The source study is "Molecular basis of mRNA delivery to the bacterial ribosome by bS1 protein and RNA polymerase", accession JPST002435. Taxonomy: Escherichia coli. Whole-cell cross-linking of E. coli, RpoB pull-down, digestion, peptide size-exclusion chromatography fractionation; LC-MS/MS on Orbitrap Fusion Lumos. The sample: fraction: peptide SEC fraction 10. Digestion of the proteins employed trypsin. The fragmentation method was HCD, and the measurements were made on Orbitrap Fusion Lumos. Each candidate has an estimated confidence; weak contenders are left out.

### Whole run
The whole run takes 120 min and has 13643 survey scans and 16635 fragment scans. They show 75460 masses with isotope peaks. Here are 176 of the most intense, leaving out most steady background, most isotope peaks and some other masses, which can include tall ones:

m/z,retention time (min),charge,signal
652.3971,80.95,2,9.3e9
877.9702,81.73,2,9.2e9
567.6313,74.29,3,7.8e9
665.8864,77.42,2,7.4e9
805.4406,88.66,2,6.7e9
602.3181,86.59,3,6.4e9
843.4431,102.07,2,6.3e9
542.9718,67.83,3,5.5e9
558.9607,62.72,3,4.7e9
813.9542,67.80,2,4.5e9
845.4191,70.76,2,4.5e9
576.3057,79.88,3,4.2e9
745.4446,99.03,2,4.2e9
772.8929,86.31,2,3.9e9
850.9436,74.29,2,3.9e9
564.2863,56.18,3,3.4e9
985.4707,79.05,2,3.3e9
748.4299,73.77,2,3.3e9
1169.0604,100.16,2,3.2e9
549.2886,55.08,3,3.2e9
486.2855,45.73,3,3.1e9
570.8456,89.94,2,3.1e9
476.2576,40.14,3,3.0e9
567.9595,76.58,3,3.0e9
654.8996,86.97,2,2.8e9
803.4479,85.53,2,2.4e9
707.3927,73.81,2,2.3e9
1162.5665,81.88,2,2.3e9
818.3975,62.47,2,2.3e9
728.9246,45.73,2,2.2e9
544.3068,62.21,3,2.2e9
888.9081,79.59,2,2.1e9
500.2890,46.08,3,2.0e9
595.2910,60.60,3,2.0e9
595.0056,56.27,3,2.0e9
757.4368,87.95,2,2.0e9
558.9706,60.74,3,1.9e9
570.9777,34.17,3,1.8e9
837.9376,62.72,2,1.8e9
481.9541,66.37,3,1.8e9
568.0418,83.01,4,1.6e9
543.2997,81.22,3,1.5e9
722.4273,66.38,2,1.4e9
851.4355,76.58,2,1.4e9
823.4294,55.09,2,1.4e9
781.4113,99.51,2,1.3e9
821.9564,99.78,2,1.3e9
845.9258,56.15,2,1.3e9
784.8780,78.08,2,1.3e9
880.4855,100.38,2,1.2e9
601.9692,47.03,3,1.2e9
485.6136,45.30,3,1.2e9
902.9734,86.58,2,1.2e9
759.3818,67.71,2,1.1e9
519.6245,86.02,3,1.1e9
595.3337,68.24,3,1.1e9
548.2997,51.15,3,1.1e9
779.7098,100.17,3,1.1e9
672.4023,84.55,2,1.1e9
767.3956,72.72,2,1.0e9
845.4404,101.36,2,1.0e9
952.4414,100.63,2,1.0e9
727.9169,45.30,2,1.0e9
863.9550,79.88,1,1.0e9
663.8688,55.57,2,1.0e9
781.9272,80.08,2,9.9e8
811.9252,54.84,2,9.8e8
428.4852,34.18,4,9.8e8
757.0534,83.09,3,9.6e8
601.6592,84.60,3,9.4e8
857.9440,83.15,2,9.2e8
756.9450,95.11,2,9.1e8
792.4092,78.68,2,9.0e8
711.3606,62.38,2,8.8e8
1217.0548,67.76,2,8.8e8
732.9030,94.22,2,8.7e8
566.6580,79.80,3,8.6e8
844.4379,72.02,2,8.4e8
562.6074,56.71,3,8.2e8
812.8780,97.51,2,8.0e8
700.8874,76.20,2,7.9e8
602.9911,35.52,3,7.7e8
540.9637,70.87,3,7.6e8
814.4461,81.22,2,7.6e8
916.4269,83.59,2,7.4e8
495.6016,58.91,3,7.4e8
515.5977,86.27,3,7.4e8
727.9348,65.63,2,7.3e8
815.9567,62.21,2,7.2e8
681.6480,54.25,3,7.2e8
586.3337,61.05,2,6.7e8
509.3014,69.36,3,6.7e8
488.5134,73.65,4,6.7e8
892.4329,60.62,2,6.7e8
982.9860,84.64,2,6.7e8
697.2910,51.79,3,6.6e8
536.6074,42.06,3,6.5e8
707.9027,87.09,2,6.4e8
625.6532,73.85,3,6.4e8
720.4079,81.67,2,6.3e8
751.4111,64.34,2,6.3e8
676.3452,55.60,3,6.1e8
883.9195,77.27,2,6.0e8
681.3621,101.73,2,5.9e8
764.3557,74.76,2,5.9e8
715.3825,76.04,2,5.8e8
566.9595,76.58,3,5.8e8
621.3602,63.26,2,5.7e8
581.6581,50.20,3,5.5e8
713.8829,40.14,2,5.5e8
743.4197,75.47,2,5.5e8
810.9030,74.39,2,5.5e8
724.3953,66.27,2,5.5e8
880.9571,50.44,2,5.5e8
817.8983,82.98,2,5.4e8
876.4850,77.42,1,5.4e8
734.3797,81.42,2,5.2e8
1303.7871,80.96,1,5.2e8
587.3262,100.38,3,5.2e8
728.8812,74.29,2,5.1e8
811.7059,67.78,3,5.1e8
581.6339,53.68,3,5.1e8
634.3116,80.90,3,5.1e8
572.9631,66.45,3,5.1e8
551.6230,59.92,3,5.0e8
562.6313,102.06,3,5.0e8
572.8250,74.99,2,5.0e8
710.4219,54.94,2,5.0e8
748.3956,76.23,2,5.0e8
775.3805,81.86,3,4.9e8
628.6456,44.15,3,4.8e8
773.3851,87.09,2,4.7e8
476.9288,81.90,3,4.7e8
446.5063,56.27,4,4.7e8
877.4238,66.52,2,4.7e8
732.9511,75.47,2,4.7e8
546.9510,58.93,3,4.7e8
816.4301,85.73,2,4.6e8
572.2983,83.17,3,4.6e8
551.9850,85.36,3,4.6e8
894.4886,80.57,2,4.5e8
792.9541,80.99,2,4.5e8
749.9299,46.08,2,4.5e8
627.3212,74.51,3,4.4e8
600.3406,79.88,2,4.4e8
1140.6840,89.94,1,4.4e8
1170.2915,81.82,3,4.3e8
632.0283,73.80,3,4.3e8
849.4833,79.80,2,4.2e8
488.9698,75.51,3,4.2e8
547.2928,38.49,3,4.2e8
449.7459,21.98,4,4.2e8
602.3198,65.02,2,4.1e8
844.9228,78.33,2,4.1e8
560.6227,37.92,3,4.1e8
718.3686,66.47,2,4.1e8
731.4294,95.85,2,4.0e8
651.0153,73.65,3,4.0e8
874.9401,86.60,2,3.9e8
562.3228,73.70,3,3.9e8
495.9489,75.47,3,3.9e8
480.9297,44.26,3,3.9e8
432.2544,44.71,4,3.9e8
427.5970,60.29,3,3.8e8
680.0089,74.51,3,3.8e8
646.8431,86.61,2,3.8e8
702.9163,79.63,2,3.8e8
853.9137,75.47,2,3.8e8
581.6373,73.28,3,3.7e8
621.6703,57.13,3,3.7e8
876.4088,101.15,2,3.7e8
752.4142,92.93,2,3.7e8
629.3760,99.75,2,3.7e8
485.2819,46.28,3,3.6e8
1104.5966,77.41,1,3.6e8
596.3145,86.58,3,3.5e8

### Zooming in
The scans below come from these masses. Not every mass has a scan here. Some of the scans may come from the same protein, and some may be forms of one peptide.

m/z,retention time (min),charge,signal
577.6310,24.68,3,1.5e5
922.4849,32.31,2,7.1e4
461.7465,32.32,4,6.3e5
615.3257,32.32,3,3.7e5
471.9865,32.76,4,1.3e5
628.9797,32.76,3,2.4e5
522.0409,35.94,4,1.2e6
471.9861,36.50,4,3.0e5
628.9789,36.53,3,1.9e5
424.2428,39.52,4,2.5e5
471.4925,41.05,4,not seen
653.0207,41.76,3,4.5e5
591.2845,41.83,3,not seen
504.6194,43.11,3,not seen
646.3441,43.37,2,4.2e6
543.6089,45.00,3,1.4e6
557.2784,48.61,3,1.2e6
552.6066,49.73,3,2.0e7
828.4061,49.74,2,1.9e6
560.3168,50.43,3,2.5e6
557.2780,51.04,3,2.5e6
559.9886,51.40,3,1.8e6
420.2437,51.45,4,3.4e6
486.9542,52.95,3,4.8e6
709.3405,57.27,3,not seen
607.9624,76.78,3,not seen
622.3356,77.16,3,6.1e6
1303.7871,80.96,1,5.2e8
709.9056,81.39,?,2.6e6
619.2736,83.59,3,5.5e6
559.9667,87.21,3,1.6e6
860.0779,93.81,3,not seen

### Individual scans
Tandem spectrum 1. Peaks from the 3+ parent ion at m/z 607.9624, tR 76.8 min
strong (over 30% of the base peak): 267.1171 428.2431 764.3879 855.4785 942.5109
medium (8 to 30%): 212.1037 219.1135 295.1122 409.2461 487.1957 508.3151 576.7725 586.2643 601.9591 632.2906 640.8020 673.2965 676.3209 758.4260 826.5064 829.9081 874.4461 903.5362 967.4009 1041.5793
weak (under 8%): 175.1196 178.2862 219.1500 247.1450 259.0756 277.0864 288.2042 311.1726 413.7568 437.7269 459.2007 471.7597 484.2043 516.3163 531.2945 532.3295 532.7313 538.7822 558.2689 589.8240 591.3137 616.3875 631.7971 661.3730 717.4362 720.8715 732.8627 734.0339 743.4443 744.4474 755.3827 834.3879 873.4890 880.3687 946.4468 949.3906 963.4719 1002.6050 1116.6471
Marked peaks:
175.12 → y1
267.12 → a2
288.20 → y2
295.11 → b2
428.24 → y7++
471.76 → y8++
484.20 → b8++
487.20 → internal SFDH
532.33 → y4
532.73 → b9++
589.82 → y10++
601.96 → p-H2O+++
661.37 → y5
720.87 → y12++
755.38 → y13-H2O++
758.43 → y6
764.39 → y13++
829.91 → y14++
855.48 → y7
880.37 → b7
942.51 → y8
949.39 → b8-H2O
967.40 → b8
1041.58 → y9
Possible identities:
  YMSFDHVSPPEMLLR: 0.99
Source protein: Uncharacterized HTH-type transcriptional regulator YdfH (ydfH, P0ACM3)

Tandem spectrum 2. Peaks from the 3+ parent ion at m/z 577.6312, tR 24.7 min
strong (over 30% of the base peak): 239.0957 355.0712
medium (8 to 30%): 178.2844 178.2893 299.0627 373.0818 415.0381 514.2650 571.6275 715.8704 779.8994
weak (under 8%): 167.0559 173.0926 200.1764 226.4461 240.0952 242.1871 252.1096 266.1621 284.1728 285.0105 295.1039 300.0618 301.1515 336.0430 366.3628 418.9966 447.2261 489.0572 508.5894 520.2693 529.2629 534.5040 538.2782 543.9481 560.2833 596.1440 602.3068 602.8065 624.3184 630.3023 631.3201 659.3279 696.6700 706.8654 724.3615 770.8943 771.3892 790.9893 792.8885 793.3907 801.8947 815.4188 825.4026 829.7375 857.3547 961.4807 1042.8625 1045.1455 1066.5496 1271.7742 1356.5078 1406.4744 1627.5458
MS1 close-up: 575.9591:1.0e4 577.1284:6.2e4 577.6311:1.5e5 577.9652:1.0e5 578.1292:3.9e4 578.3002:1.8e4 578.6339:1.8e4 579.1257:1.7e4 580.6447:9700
Marked peaks:
173.09 → b2
266.16 → y2-H2O
284.17 → y2
301.15 → b3
520.27 → y13+++
543.95 → y14+++
571.63 → p-H2O+++
602.31 → y10++
602.81 → y10++ isotope
624.32 → b11++
631.32 → y5
659.33 → y11++
706.87 → y12-H2O++
715.87 → y12++
724.36 → b13++
770.89 → y13-H2O++
771.39 → y13-NH3++
779.90 → y13++
792.89 → b14++
793.39 → b14++ isotope
815.42 → y14++
825.40 → y7
1066.55 → y9
Possible identities:
  TAQINHLQGHFAEHK: 0.99
Source protein: Small ribosomal subunit protein uS15 (rpsO, Q8X9M2)

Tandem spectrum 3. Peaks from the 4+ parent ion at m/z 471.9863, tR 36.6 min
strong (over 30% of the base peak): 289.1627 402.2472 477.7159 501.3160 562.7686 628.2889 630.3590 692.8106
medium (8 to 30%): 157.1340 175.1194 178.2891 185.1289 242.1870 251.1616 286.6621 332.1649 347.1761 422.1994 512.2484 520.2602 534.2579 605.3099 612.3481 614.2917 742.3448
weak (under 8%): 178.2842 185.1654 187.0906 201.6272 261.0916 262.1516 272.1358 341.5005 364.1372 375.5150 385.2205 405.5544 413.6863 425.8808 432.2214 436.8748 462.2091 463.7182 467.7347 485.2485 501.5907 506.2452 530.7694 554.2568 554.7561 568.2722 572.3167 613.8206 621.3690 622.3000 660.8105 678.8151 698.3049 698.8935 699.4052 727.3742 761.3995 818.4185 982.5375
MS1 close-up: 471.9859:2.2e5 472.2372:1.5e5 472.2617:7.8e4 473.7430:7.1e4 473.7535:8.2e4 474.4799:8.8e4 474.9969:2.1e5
Marked peaks:
175.12 → y1
201.63 → y3++
251.16 → y4++
261.09 → internal ME
272.14 → y2-NH3
289.16 → y2
375.52 → b10+++
385.22 → y3-NH3
402.25 → y3
413.69 → b7++
462.21 → b12+++
477.72 → b8++
501.32 → y4
534.26 → b9++
554.26 → b10-NH3++
554.76 → b10-NH3++ isotope
562.77 → b10++
612.35 → y5-H2O
628.29 → b11++
630.36 → y5
692.81 → b12++
698.30 → b6
742.34 → b13++
761.40 → y6
818.42 → y7
Possible identities:
  GREM[Oxidation]AHQQIGMEVLNR: 0.99
Source protein: Translation initiation factor IF-3 (infC, P0A709)

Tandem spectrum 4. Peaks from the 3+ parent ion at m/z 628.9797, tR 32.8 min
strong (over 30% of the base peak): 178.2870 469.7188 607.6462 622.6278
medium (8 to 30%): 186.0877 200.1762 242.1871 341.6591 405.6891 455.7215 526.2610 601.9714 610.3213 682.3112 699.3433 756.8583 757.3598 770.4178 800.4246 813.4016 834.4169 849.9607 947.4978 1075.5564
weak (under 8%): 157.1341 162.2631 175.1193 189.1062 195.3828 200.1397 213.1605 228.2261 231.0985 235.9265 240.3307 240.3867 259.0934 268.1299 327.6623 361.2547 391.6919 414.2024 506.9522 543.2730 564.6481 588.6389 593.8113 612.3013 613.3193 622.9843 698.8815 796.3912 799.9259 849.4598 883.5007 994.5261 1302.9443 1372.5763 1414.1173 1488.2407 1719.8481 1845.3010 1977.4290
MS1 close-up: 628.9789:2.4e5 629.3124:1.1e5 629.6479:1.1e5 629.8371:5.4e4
Marked peaks:
175.12 → y1
341.66 → b6++
405.69 → b7++
469.72 → b8++
526.26 → b9++
607.65 → p-CH4SO+++
682.31 → b6
770.42 → y7-CH4SO
834.42 → y7
883.50 → y8-CH4SO
947.50 → y8
1075.56 → y9
Possible identities:
  GREMAHQQIGM[Oxidation]EVLNR: 0.90
Source protein: Translation initiation factor IF-3 (infC, P0A709)

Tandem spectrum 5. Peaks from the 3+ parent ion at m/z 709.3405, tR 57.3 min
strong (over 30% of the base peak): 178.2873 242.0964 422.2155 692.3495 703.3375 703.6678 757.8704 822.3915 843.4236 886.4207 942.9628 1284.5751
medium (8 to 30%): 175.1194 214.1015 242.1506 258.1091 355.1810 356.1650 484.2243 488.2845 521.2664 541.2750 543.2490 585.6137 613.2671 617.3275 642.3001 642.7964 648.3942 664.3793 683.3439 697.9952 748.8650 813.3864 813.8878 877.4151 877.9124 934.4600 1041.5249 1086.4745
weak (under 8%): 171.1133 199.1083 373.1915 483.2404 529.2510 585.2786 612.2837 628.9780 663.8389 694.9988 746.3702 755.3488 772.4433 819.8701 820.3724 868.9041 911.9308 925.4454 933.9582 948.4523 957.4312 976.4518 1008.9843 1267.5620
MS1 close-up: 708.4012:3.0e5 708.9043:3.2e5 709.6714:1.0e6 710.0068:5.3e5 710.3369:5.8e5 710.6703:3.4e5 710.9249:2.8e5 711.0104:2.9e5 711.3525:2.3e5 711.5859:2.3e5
Marked peaks: no ion series assigned
Possible identities: unknown

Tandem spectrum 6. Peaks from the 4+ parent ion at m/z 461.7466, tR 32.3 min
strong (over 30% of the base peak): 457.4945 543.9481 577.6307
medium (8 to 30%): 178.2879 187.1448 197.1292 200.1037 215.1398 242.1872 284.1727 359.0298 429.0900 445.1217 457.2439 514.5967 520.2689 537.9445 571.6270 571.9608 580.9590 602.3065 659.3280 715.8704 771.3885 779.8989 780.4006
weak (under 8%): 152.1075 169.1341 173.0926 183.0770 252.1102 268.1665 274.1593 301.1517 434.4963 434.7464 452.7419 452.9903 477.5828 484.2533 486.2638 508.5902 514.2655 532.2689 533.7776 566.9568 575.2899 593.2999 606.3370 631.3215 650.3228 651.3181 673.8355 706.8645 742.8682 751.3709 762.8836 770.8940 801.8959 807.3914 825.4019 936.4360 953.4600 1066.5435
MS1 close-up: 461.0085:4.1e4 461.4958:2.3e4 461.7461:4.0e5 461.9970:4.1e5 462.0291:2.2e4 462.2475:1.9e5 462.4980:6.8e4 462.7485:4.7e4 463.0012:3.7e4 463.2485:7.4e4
Relative to scan 2, the neutral mass is about 113.09 Da heavier. Shared peaks include that scan's y7, y9, y10++, y11++, y12++, y13++, y13+++ and y14+++.
Marked peaks:
173.09 → internal TA
187.14 → a2
197.13 → b2-H2O
200.10 → internal AQ
215.14 → b2
252.11 → internal NH
268.17 → b3-H2O
284.17 → y2
301.15 → internal TAQ
457.24 → p-H2O++++
457.49 → p-H2O++++ isotope
477.58 → y12+++
484.25 → y4
520.27 → y13+++
533.78 → y9++
543.95 → y14+++
577.63 → y15+++
593.30 → y10-H2O++
602.31 → y10++
631.32 → y5
650.32 → y11-H2O++
659.33 → y11++
706.86 → y12-H2O++
715.87 → y12++
770.89 → y13-H2O++
771.39 → y13-NH3++
779.90 → y13++
780.40 → y13++ isotope
807.39 → y7-H2O
825.40 → y7
936.44 → y8-NH3
953.46 → y8
1066.54 → y9
Possible identities:
  LTAQINHLQGHFAEHK: 0.99
Source protein: Small ribosomal subunit protein uS15 (rpsO, Q8X9M2)

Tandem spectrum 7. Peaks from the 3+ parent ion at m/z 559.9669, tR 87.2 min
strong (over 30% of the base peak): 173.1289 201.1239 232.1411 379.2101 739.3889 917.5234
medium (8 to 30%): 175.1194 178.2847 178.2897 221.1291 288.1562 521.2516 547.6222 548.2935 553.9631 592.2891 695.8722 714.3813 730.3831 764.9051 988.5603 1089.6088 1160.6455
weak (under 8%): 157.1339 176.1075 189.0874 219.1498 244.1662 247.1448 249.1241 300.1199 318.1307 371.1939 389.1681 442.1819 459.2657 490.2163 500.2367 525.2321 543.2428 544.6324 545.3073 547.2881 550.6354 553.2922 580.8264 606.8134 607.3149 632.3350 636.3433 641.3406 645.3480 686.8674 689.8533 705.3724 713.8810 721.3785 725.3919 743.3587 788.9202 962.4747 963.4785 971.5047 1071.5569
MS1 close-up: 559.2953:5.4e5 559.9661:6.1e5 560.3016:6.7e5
Marked peaks:
173.13 → a2
175.12 → y1
189.09 → internal ST
201.12 → b2
232.14 → y2
288.16 → b3
300.12 → internal STE-H2O
318.13 → internal STE
371.19 → b4-H2O
379.21 → y3
389.17 → internal STEA
459.27 → y8++
500.24 → b5-H2O
545.31 → y10++
553.96 → p-H2O+++
580.83 → y11++
636.34 → y12-H2O++
641.34 → b13-H2O++
645.35 → y12++
686.87 → y13-H2O++
695.87 → y13++
730.38 → y14-H2O++
739.39 → y14++
743.36 → b8-H2O
917.52 → y8
988.56 → y9
1089.61 → y10
1160.65 → y11
Possible identities:
  SLSTEATAKIVS[Dehydrated]EFGR: 0.45
  SLSTEATAKIVSE[Dehydrated]FGR: 0.40
The site of the modification is ambiguous.
Source protein: Small ribosomal subunit protein uS15 (rpsO, Q8X9M2)

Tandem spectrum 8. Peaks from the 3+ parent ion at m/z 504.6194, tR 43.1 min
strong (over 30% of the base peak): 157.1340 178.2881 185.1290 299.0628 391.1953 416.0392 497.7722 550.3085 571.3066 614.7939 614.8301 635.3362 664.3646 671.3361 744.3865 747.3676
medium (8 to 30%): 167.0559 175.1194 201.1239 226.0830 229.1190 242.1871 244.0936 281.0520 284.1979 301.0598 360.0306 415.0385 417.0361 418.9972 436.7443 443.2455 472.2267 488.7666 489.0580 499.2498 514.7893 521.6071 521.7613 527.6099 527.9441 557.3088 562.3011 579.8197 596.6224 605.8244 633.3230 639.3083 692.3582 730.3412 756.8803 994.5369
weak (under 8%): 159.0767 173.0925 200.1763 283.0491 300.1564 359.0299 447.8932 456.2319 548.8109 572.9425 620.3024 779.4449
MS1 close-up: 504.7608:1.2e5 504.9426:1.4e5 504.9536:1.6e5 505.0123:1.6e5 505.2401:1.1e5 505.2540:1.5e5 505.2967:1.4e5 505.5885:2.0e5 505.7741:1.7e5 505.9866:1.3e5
Marked peaks:
157.13 → a2
175.12 → y1
185.13 → b2
284.20 → b3
300.16 → internal VEA
436.74 → y8++
443.25 → y13+++
514.79 → y10++
550.31 → y11++
605.82 → y12-H2O++
614.83 → y12++
664.36 → y13++
744.39 → y7
Possible identities:
  ALVEAGVKPC[Propionamide]GLGAR: 0.70
Source protein: Aminomethyltransferase (gcvT, P27248), if the peptide is right

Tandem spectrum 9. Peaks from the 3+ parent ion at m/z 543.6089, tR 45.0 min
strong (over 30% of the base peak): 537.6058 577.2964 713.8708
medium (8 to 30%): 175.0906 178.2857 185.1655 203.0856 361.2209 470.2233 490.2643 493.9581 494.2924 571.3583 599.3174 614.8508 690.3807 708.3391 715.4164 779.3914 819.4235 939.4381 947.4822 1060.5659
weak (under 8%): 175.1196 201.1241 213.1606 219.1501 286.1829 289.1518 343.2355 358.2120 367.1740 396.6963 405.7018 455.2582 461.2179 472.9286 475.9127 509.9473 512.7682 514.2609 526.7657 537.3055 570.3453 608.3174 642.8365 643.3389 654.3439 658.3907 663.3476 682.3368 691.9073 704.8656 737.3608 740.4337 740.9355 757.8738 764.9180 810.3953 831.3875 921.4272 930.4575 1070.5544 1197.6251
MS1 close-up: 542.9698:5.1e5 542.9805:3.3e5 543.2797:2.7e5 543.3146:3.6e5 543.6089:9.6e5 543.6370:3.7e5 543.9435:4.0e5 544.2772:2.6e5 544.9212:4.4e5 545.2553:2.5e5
Marked peaks:
175.09 → a2
175.12 → y1
201.12 → internal IS
203.09 → b2
289.15 → y5++
361.22 → y3
367.17 → internal TQH
396.70 → b7-H2O++
405.70 → b7++
461.22 → b8-H2O++
470.22 → b8++
490.26 → y4
526.77 → b9++
537.61 → p-H2O+++
577.30 → y5
599.32 → y10++
654.34 → y11-H2O++
663.35 → y11++
682.34 → b6
690.38 → y6
704.87 → y12-H2O++
713.87 → y12++
779.39 → y13++
810.40 → b7
819.42 → y7
921.43 → b8-H2O
930.46 → y8-NH3
939.44 → b8
947.48 → y8
1060.57 → y9
1197.63 → y10
Possible identities:
  AMTQHLQEISESVR: 0.99
Source protein: Uncharacterized HTH-type transcriptional regulator YdfH (ydfH, P0ACM3)

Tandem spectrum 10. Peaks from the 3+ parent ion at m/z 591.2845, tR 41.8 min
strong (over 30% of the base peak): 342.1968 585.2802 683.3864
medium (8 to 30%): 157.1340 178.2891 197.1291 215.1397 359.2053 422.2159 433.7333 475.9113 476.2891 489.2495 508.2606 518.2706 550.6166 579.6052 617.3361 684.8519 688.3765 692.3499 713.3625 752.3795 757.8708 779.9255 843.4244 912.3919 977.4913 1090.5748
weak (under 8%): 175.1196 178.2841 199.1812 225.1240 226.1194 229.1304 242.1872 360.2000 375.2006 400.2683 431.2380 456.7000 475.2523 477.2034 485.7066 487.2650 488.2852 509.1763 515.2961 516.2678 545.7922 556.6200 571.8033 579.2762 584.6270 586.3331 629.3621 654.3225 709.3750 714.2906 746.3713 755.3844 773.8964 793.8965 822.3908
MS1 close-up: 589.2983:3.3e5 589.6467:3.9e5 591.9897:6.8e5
Marked peaks:
175.12 → y1
375.20 → y3
422.22 → y7++
456.70 → b8-NH3++
488.29 → y4
585.28 → p-H2O+++
692.35 → y12++
714.29 → b6-NH3
746.37 → y6
757.87 → y13++
822.39 → y14++
843.42 → y7
912.39 → b8-NH3
Possible identities:
  QEMGREPTPEELAER: 0.99
Source protein: RNA polymerase sigma factor RpoD (rpoD, P00579)

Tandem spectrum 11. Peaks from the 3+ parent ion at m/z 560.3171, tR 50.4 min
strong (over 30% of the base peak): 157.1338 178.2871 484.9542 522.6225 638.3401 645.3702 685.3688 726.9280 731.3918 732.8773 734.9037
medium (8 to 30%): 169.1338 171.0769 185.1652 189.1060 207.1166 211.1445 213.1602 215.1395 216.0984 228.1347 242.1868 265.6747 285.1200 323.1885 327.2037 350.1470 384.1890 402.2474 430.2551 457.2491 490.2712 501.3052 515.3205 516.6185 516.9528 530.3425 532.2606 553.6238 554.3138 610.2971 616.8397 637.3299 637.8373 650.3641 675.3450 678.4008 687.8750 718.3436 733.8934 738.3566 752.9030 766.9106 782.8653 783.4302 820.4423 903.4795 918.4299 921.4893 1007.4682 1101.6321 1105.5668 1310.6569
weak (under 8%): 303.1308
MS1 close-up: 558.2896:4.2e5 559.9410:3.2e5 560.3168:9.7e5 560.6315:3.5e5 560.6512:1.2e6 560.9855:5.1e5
Marked peaks:
211.14 → b2
265.67 → y4++
323.19 → y5++
402.25 → y3
430.26 → y7++
457.25 → y11+++
490.27 → y12+++
522.62 → y13+++
530.34 → y4
554.31 → p-H2O+++
616.84 → y10++
645.37 → y5
685.37 → y11++
734.90 → y12++
783.43 → y13++
820.44 → b7
903.48 → b8-H2O
921.49 → b8
1101.63 → y9
Possible identities:
  IPVHMIETIN[Deamidated]KLNR: 0.99
Source protein: RNA polymerase sigma factor RpoD (rpoD, P00579)

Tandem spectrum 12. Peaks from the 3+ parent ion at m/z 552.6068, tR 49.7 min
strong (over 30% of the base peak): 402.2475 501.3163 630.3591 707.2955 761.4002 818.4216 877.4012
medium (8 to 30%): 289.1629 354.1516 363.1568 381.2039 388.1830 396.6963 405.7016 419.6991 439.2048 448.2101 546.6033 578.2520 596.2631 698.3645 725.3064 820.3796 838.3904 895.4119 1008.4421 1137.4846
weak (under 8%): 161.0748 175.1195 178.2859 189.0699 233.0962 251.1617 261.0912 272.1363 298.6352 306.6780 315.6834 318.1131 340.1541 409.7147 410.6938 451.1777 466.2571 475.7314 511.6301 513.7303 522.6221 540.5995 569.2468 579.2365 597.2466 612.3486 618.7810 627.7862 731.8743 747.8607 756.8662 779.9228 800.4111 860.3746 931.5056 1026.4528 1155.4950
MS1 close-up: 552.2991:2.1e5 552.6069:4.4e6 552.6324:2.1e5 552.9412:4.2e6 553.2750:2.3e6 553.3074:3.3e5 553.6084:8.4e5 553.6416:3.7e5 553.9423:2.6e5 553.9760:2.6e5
Relative to scan 3, the neutral mass is about 229.12 Da lighter. Shared peaks include scan 3's y1, y2, y3, y4, y4++, y5, y6 and y7. Moved by the same mass, divided by the ion's charge: that scan's b8++ to 363.16 (b6++ here), b9++ to 419.70 (b7++ here), b10++ to 448.21 (b8++ here), b11++ to 513.73 (b9++ here), b12++ to 578.25 (b10++ here).
Marked peaks:
161.07 → internal GM-CO
175.12 → y1
189.07 → internal GM
233.10 → a2
251.16 → y4++
261.09 → b2
272.14 → y2-NH3
289.16 → y2
306.68 → y5-H2O++
315.68 → y5++
318.11 → internal GME
354.15 → b6-H2O++
363.16 → b6++
381.20 → y6++
402.25 → y3
409.71 → y7++
410.69 → b7-H2O++
419.70 → b7++
439.20 → b8-H2O++
448.21 → b8++
451.18 → b4-H2O
466.26 → y8++
501.32 → y4
513.73 → b9++
546.60 → p-H2O+++
569.25 → b10-H2O++
578.25 → b10++
579.24 → b5-H2O
597.25 → b5
612.35 → y5-H2O
618.78 → b11-H2O++
627.79 → b11++
630.36 → y5
698.36 → y12++
707.30 → b6-H2O
725.31 → b6
761.40 → y6
800.41 → y7-H2O
818.42 → y7
820.38 → b7-H2O
838.39 → b7
877.40 → b8-H2O
895.41 → b8
931.51 → y8
1008.44 → b9-H2O
1026.45 → b9
1137.48 → b10-H2O
1155.50 → b10
Possible identities:
  EMAHQQIGMEVLNR: 0.99
Source protein: Translation initiation factor IF-3 (infC, P0A709)

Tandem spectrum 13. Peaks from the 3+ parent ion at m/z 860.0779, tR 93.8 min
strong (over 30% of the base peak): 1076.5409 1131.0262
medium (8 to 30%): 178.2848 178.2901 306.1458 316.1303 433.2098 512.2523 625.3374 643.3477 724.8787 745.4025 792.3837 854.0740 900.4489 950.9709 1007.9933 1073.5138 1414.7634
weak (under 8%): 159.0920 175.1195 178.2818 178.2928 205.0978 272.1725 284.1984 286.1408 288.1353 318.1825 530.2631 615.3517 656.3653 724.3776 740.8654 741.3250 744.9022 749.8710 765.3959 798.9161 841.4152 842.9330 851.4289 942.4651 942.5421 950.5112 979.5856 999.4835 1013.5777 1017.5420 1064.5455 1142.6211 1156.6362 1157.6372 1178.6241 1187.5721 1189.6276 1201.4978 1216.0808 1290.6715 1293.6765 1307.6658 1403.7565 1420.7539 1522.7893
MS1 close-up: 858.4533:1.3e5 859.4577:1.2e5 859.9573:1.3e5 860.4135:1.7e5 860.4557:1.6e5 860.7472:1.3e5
Marked peaks:
175.12 → y1
205.10 → b2
286.14 → internal GID
318.18 → b3
433.21 → b4
765.40 → y6
842.93 → y14++
854.07 → p-H2O+++
900.45 → y15++
942.47 → y16-NH3++
950.51 → y8
950.97 → y16++
999.48 → y17-NH3++
1007.99 → y17++
1073.51 → y18++
1131.03 → y19++
1178.62 → y10
1187.57 → y20++
1216.08 → y21++
1307.67 → y11
1420.75 → y12
Possible identities:
  FGIDMNTDYTLEEVGKQFDVTR: 0.99
Source protein: RNA polymerase sigma factor RpoD (rpoD, P00579)

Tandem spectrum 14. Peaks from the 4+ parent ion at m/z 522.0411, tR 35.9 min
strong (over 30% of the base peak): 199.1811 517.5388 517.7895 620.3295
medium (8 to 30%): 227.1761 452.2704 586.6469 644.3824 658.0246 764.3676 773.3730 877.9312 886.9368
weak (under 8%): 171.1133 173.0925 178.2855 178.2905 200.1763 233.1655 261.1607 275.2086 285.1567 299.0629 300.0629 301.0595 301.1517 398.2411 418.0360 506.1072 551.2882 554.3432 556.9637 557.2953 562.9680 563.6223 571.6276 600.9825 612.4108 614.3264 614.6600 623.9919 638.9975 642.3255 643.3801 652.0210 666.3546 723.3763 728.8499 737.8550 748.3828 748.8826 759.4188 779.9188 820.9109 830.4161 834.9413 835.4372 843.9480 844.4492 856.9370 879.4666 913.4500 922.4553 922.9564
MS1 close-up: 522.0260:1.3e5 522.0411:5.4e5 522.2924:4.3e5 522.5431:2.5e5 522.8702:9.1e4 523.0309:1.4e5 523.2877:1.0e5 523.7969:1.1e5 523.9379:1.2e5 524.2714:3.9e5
Marked peaks:
173.09 → internal TA
199.18 → a2
227.18 → b2
275.21 → y2
301.15 → internal TAQ
517.54 → p-H2O++++
517.79 → p-NH3++++
562.97 → y14+++
586.65 → y15+++
620.33 → y16+++
658.02 → y17+++
666.35 → y11++
723.38 → y12++
759.42 → y6
779.92 → y13++
834.94 → y14-H2O++
835.44 → y14-NH3++
843.95 → y14++
844.45 → y14++ isotope
879.47 → y15++
Possible identities:
  LLTAQINHLQGHFAEHKK: 0.99
Source protein: Small ribosomal subunit protein uS15 (rpsO, Q8X9M2)

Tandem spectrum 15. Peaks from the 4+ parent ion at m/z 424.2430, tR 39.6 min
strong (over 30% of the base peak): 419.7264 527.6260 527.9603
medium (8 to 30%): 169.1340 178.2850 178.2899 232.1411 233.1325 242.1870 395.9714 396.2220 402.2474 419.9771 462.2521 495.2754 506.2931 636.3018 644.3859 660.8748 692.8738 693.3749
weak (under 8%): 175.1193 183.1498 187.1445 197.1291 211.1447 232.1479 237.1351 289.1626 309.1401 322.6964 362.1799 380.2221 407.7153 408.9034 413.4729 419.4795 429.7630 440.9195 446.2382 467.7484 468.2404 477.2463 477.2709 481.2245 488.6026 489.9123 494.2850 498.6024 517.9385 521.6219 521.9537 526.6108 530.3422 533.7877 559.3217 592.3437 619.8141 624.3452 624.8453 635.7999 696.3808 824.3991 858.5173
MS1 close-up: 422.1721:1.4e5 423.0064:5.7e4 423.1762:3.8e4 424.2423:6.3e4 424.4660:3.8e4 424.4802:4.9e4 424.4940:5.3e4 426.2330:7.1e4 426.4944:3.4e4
Against scan 11, this peptide measures about 15.01 Da heavier. The peaks in common include scan 11's b2, y3 and y4. Moved by the same mass, divided by the ion's charge: that scan's y10++ to 624.35, y11++ to 692.87, y11+++ to 462.25, y12+++ to 495.28, y13+++ to 527.63.
Marked peaks:
175.12 → y1
183.15 → a2
211.14 → b2
289.16 → y2
322.70 → y5++
395.97 → y13++++
396.22 → y13++++ isotope
402.25 → y3
429.76 → y7++
462.25 → y11+++
481.22 → internal PVHM[Oxidation]
494.29 → y8++
495.28 → y12+++
527.63 → y13+++
527.96 → y13+++ isotope
530.34 → y4
592.34 → y10-CH4SO++
624.35 → y10++
624.85 → y10++ isotope
644.39 → y5
660.87 → y11-CH4SO++
692.87 → y11++
693.37 → y11++ isotope
858.52 → y7
Possible identities:
  IPVHM[Oxidation]IETINKLNR: 0.99
Source protein: RNA polymerase sigma factor RpoD (rpoD, P00579)

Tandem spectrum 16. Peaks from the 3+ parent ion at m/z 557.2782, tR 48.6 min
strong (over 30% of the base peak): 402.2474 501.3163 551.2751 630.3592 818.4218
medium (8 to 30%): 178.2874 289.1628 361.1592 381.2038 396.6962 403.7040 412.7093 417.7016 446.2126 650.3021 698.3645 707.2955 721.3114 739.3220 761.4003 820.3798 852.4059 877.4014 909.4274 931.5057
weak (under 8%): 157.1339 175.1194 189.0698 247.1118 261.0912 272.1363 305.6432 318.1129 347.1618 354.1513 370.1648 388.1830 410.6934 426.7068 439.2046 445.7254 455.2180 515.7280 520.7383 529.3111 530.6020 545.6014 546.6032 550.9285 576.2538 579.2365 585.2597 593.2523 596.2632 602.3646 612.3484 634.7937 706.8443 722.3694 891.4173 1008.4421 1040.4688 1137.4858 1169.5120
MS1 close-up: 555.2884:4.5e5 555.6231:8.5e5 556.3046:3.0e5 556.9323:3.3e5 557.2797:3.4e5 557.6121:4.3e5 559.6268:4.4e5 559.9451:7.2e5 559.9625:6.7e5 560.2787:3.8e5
Against scan 12, this peptide measures about 14.01 Da heavier. The peaks in common include that scan's y3, y4, y5, y6, y6++, y7, y8 and y12++. Moved by the same mass, divided by the ion's charge: scan 12's b6 to 739.32, b6++ to 370.16, b7 to 852.41, b7++ to 426.71, b8 to 909.43.
Marked peaks:
175.12 → y1
189.07 → internal GM
247.11 → a2
261.09 → internal ME
272.14 → y2-NH3
289.16 → y2
318.11 → internal GME
361.16 → b6-H2O++
370.16 → b6++
381.20 → y6++
402.25 → y3
417.70 → b7-H2O++
426.71 → b7++
446.21 → b8-H2O++
455.22 → b8++
501.32 → y4
520.74 → b9++
551.28 → p-H2O+++
576.25 → b10-H2O++
585.26 → b10++
593.25 → b5-H2O
612.35 → y5-H2O
630.36 → y5
634.79 → b11++
698.36 → y12++
721.31 → b6-H2O
739.32 → b6
761.40 → y6
818.42 → y7
852.41 → b7
891.42 → b8-H2O
909.43 → b8
931.51 → y8
1040.47 → b9
1169.51 → b10
Possible identities:
  E[Methyl]MAHQQIGMEVLNR: 0.85
Source protein: Translation initiation factor IF-3 (infC, P0A709)

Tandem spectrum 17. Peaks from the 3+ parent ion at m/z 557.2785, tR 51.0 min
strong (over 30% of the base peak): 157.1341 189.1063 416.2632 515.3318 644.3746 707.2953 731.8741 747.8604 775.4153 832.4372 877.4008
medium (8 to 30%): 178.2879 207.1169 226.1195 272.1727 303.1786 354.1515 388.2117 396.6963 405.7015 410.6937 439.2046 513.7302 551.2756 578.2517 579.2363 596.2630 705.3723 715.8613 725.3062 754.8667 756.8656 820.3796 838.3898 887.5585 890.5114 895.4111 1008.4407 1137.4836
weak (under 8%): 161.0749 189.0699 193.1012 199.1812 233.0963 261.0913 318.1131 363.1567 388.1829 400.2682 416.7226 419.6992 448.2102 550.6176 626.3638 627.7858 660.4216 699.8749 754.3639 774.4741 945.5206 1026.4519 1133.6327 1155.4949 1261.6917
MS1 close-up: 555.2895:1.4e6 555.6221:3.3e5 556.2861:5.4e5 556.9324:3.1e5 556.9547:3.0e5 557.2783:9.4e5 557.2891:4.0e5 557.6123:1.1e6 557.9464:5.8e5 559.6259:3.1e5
Relative to scan 12, this peptide measures about 14.02 Da heavier. The peaks in common include that scan's b7++, b8, b8++, b9, b9++, b10, b10++ and b11++. Shifted by that mass: that scan's y2 to 303.18, y3 to 416.26, y4 to 515.33, y5 to 644.37, y6 to 775.42.
Marked peaks:
161.07 → internal GM-CO
189.07 → internal GM
233.10 → a2
261.09 → b2
303.18 → y2
318.11 → internal GME
354.15 → b6-H2O++
363.16 → b6++
388.21 → y6++
410.69 → b7-H2O++
416.26 → y3
416.72 → y7++
419.70 → b7++
439.20 → b8-H2O++
448.21 → b8++
513.73 → b9++
515.33 → y4
551.28 → p-H2O+++
578.25 → b10++
579.24 → b5-H2O
626.36 → y5-H2O
627.79 → b11++
644.37 → y5
705.37 → y12++
707.30 → b6-H2O
725.31 → b6
775.42 → y6
820.38 → b7-H2O
832.44 → y7
838.39 → b7
877.40 → b8-H2O
895.41 → b8
945.52 → y8
1008.44 → b9-H2O
1026.45 → b9
1137.48 → b10-H2O
1155.49 → b10
Possible identities:
  EMAHQQIGMEVLNR[Methyl]: 0.90
Source protein: Translation initiation factor IF-3 (infC, P0A709)

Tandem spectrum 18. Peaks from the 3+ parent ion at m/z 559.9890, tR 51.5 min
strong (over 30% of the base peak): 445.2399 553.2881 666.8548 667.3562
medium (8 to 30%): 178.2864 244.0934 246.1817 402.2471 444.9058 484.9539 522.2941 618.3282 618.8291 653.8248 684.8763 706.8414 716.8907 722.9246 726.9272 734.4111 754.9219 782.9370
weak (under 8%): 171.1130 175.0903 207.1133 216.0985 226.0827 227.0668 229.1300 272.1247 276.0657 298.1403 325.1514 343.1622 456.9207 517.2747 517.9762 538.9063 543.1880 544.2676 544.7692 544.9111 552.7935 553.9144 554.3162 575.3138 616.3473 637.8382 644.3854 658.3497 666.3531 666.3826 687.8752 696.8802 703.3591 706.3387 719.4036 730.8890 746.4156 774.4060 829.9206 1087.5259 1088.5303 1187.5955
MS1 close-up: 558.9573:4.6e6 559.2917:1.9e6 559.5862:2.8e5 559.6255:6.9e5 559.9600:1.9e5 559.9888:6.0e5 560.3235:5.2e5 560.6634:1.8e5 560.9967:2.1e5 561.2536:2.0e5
Against scan 11, this peptide measures about 0.98 Da lighter. Shared peaks include that scan's y3. Moved by the same mass, divided by the ion's charge: scan 11's y5 to 644.39, y10++ to 616.35, y11++ to 684.88, y11+++ to 456.92, y12++ to 734.41.
Marked peaks:
402.25 → y3
456.92 → y11+++
522.29 → y13+++
554.32 → p-NH3+++
616.35 → y10++
644.39 → y5
684.88 → y11++
734.41 → y12++
782.94 → y13++
Possible identities:
  IPVHMIETINKLNR: 0.90
Source protein: RNA polymerase sigma factor RpoD (rpoD, P00579)

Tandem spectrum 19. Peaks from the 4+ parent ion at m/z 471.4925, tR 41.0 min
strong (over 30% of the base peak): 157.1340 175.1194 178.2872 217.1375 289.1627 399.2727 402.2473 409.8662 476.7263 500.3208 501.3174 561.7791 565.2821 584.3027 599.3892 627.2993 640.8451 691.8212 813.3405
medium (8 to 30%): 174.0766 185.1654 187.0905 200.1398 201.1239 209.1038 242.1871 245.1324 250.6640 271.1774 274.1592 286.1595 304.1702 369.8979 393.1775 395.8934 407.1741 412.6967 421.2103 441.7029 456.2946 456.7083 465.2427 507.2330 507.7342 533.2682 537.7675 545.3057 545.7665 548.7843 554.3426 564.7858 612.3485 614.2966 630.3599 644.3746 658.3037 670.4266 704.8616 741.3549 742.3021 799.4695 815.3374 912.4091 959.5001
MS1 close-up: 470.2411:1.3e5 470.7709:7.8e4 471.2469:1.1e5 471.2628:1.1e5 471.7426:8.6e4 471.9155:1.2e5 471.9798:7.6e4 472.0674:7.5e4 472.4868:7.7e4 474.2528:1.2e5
Relative to scan 16, this peptide measures about 213.13 Da heavier. Recurring here: that scan's y1, y2, y3, y4 and y5. Shifted by that mass, divided by the ion's charge: scan 16's b6++ to 476.73 (b8++ here), b7++ to 533.27 (b9++ here), b8++ to 561.78 (b10++ here), b9++ to 627.30 (b11++ here), b10++ to 691.82 (b12++ here).
Marked peaks:
175.12 → y1
289.16 → y2
402.25 → y3
412.70 → b7++
476.73 → b8++
501.32 → y4
533.27 → b9++
561.78 → b10++
612.35 → y5-H2O
627.30 → b11++
630.36 → y5
691.82 → b12++
741.35 → b13++
Possible identities:
  GRE[Methyl]MAHQQIGMEVLNR: 0.55
  GR[Methyl]EMAHQQIGMEVLNR: 0.30
The site of the modification is ambiguous.
Source protein: Translation initiation factor IF-3 (infC, P0A709)

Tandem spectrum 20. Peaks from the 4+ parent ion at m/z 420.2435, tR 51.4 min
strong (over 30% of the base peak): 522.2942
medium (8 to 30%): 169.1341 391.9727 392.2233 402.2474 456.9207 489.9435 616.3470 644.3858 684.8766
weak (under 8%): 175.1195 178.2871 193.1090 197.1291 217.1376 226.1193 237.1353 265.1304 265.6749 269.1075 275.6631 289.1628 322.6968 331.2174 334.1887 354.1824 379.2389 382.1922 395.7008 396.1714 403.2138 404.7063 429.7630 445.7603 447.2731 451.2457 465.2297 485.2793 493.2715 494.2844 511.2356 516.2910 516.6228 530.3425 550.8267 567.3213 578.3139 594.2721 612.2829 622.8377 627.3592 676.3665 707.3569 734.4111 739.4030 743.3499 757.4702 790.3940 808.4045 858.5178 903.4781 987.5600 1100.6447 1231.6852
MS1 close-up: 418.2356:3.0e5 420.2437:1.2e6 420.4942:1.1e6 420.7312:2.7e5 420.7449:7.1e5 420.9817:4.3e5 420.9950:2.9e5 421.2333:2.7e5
Same neutral mass as scan 18, at another charge and at about the same time. Shared peaks include scan 18's y3, y5, y10++, y11++, y11+++, y12++ and y13+++.
Marked peaks:
169.13 → internal PV-CO
175.12 → y1
197.13 → internal PV
237.14 → internal VH
265.67 → y4++
269.11 → internal HM
289.16 → y2
322.70 → y5++
334.19 → internal PVH
379.24 → y6++
382.19 → internal HMI
391.97 → y13++++
392.22 → y13++++ isotope
402.25 → y3
429.76 → y7++
447.27 → b4
456.92 → y11+++
465.23 → internal PVHM
485.28 → y8-H2O++
489.94 → y12+++
494.28 → y8++
511.24 → internal HMIE
522.29 → y13+++
530.34 → y4
550.83 → y9++
578.31 → b5
616.35 → y10++
627.36 → y5-NH3
644.39 → y5
676.37 → y11-NH3++
684.88 → y11++
707.36 → internal PVHMIE
734.41 → y12++
757.47 → y6
858.52 → y7
903.48 → b8-H2O
987.56 → y8
1100.64 → y9
1231.69 → y10
Possible identities:
  IPVHMIETINKLNR: 0.99
Source protein: RNA polymerase sigma factor RpoD (rpoD, P00579)

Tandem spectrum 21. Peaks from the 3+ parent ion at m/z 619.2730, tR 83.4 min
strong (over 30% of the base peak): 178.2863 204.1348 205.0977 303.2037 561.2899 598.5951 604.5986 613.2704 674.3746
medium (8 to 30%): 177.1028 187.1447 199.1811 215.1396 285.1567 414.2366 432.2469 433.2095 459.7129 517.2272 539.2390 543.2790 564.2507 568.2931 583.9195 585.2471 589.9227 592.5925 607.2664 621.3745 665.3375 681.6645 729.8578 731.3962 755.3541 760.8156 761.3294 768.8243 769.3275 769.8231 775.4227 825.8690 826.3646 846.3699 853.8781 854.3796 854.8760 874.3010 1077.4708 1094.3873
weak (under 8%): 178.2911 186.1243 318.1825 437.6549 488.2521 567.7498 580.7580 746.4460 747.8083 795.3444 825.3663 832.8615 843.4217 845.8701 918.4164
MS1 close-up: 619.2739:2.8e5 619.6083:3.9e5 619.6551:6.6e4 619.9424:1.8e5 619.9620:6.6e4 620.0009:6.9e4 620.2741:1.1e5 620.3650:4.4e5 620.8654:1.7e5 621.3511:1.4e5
Relative to scan 13, the neutral mass is about 722.41 Da lighter. The peaks in common include that scan's b2, b3 and b4. Moved by the same mass, divided by the ion's charge: scan 13's y15++ to 539.24 (y9++ here), y19++ to 769.82 (y13++ here), y20++ to 826.36 (y14++ here), y21++ to 854.88 (y15++ here).
Marked peaks:
177.10 → a2
186.12 → y2-H2O
187.14 → internal TL-CO
204.13 → y2
205.10 → b2
215.14 → internal TL
303.20 → y3
318.18 → b3
414.24 → y4-H2O
432.25 → y4
433.21 → b4
539.24 → y9++
543.28 → y5-H2O
561.29 → y5
564.25 → b5
580.76 → y10-H2O++
613.27 → p-H2O+++
674.37 → y6
760.82 → y13-H2O++
761.33 → b7-H2O
769.82 → y13++
775.42 → y7
826.36 → y14++
845.87 → y15-H2O++
846.37 → y15-H2O++ isotope
854.88 → y15++
1077.47 → y9
Possible identities:
  FGIDMNTDYTLEEVGK + an aluminium ion in place of three protons (+23.958 Da) (site open): 0.90
Source protein: RNA polymerase sigma factor RpoD (rpoD, P00579)

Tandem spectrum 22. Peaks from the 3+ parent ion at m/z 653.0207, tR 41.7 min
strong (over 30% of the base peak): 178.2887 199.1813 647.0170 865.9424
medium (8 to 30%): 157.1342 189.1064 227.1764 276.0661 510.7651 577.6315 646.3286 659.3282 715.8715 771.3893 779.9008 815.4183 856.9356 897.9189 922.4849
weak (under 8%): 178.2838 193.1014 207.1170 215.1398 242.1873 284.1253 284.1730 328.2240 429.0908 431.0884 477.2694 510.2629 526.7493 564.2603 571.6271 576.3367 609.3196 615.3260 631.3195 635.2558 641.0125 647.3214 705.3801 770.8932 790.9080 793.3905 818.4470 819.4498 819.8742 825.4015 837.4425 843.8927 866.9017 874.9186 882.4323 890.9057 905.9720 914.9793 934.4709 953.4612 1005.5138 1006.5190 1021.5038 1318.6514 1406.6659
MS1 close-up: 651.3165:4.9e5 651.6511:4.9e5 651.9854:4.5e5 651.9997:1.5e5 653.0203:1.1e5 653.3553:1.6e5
Compared with scan 6, this peptide measures about 113.08 Da heavier. Recurring here: that scan's y2, y5, y7, y8, y11++, y12++, y13++ and y15+++. Shifted by that mass: that scan's b2 to 328.22 (b3 here).
Marked peaks:
199.18 → a2
215.14 → internal LT
227.18 → b2
284.17 → y2
328.22 → b3
577.63 → y15+++
615.33 → y16+++
631.32 → y5
647.02 → p-H2O+++
659.33 → y11++
715.87 → y12++
770.89 → y13-H2O++
771.39 → y13-NH3++
779.90 → y13++
815.42 → y14++
825.40 → y7
837.44 → b15++
856.94 → y15-H2O++
865.94 → y15++
905.97 → b16++
922.48 → y16++
953.46 → y8
Possible identities:
  LLTAQINHLQGHFAEHK: 0.99
Source protein: Small ribosomal subunit protein uS15 (rpsO, Q8X9M2)

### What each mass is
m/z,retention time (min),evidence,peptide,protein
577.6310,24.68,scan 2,TAQINHLQGHFAEHK,rpsO
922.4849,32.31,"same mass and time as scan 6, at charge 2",LTAQINHLQGHFAEHK,rpsO
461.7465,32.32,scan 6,LTAQINHLQGHFAEHK,rpsO
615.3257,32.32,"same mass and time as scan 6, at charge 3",LTAQINHLQGHFAEHK,rpsO
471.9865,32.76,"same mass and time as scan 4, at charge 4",GREMAHQQIGM[Oxidation]EVLNR,infC
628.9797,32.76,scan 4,GREMAHQQIGM[Oxidation]EVLNR,infC
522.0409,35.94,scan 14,LLTAQINHLQGHFAEHKK,rpsO
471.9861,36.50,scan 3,GREM[Oxidation]AHQQIGMEVLNR,infC
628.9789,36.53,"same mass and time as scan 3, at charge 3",GREM[Oxidation]AHQQIGMEVLNR,infC
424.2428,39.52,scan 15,IPVHM[Oxidation]IETINKLNR,rpoD
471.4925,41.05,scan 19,GRE[Methyl]MAHQQIGMEVLNR (site uncertain),infC
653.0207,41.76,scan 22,LLTAQINHLQGHFAEHK,rpsO
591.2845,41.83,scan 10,QEMGREPTPEELAER,rpoD
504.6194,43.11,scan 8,ALVEAGVKPC[Propionamide]GLGAR (uncertain),"gcvT, if the peptide is right"
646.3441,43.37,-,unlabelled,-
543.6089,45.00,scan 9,AMTQHLQEISESVR,ydfH
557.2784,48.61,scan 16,E[Methyl]MAHQQIGMEVLNR,infC
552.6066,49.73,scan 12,EMAHQQIGMEVLNR,infC
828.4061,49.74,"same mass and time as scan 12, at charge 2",EMAHQQIGMEVLNR,infC
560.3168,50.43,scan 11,IPVHMIETIN[Deamidated]KLNR,rpoD
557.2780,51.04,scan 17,EMAHQQIGMEVLNR[Methyl],infC
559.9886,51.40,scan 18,IPVHMIETINKLNR,rpoD
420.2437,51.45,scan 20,IPVHMIETINKLNR,rpoD
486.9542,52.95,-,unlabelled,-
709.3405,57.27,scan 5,unlabelled,-
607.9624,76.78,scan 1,YMSFDHVSPPEMLLR,ydfH
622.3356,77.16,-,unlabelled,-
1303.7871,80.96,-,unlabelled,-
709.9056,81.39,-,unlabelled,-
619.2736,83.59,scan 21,FGIDMNTDYTLEEVGK with an aluminium ion in place of three protons (+23.958 Da) (unlocalised),rpoD
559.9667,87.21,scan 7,SLSTEATAKIVS[Dehydrated]EFGR (site uncertain),rpsO
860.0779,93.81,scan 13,FGIDMNTDYTLEEVGKQFDVTR,rpoD

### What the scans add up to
- Scans 1 and 9: 2 peptides of Uncharacterized HTH-type transcriptional regulator YdfH (ydfH, P0ACM3). These scans cover residues 168-182 and 202-215 of its 228 residues.
- Scans 2, 6, 7, 14 and 22: 5 peptides of Small ribosomal subunit protein uS15 (rpsO, Q8X9M2). These scans cover residues 2-17 and 31-48 of its 89 residues.
- Scans 3, 4, 12, 16, 17 and 19: 2 peptides of Translation initiation factor IF-3 (infC, P0A709). These scans cover residues 132-147 of its 180 residues.
- Scans 10, 11, 13, 15, 18, 20 and 21: 4 peptides of RNA polymerase sigma factor RpoD (rpoD, P00579). These scans cover residues 452-465, 472-486 and 563-584 of its 613 residues.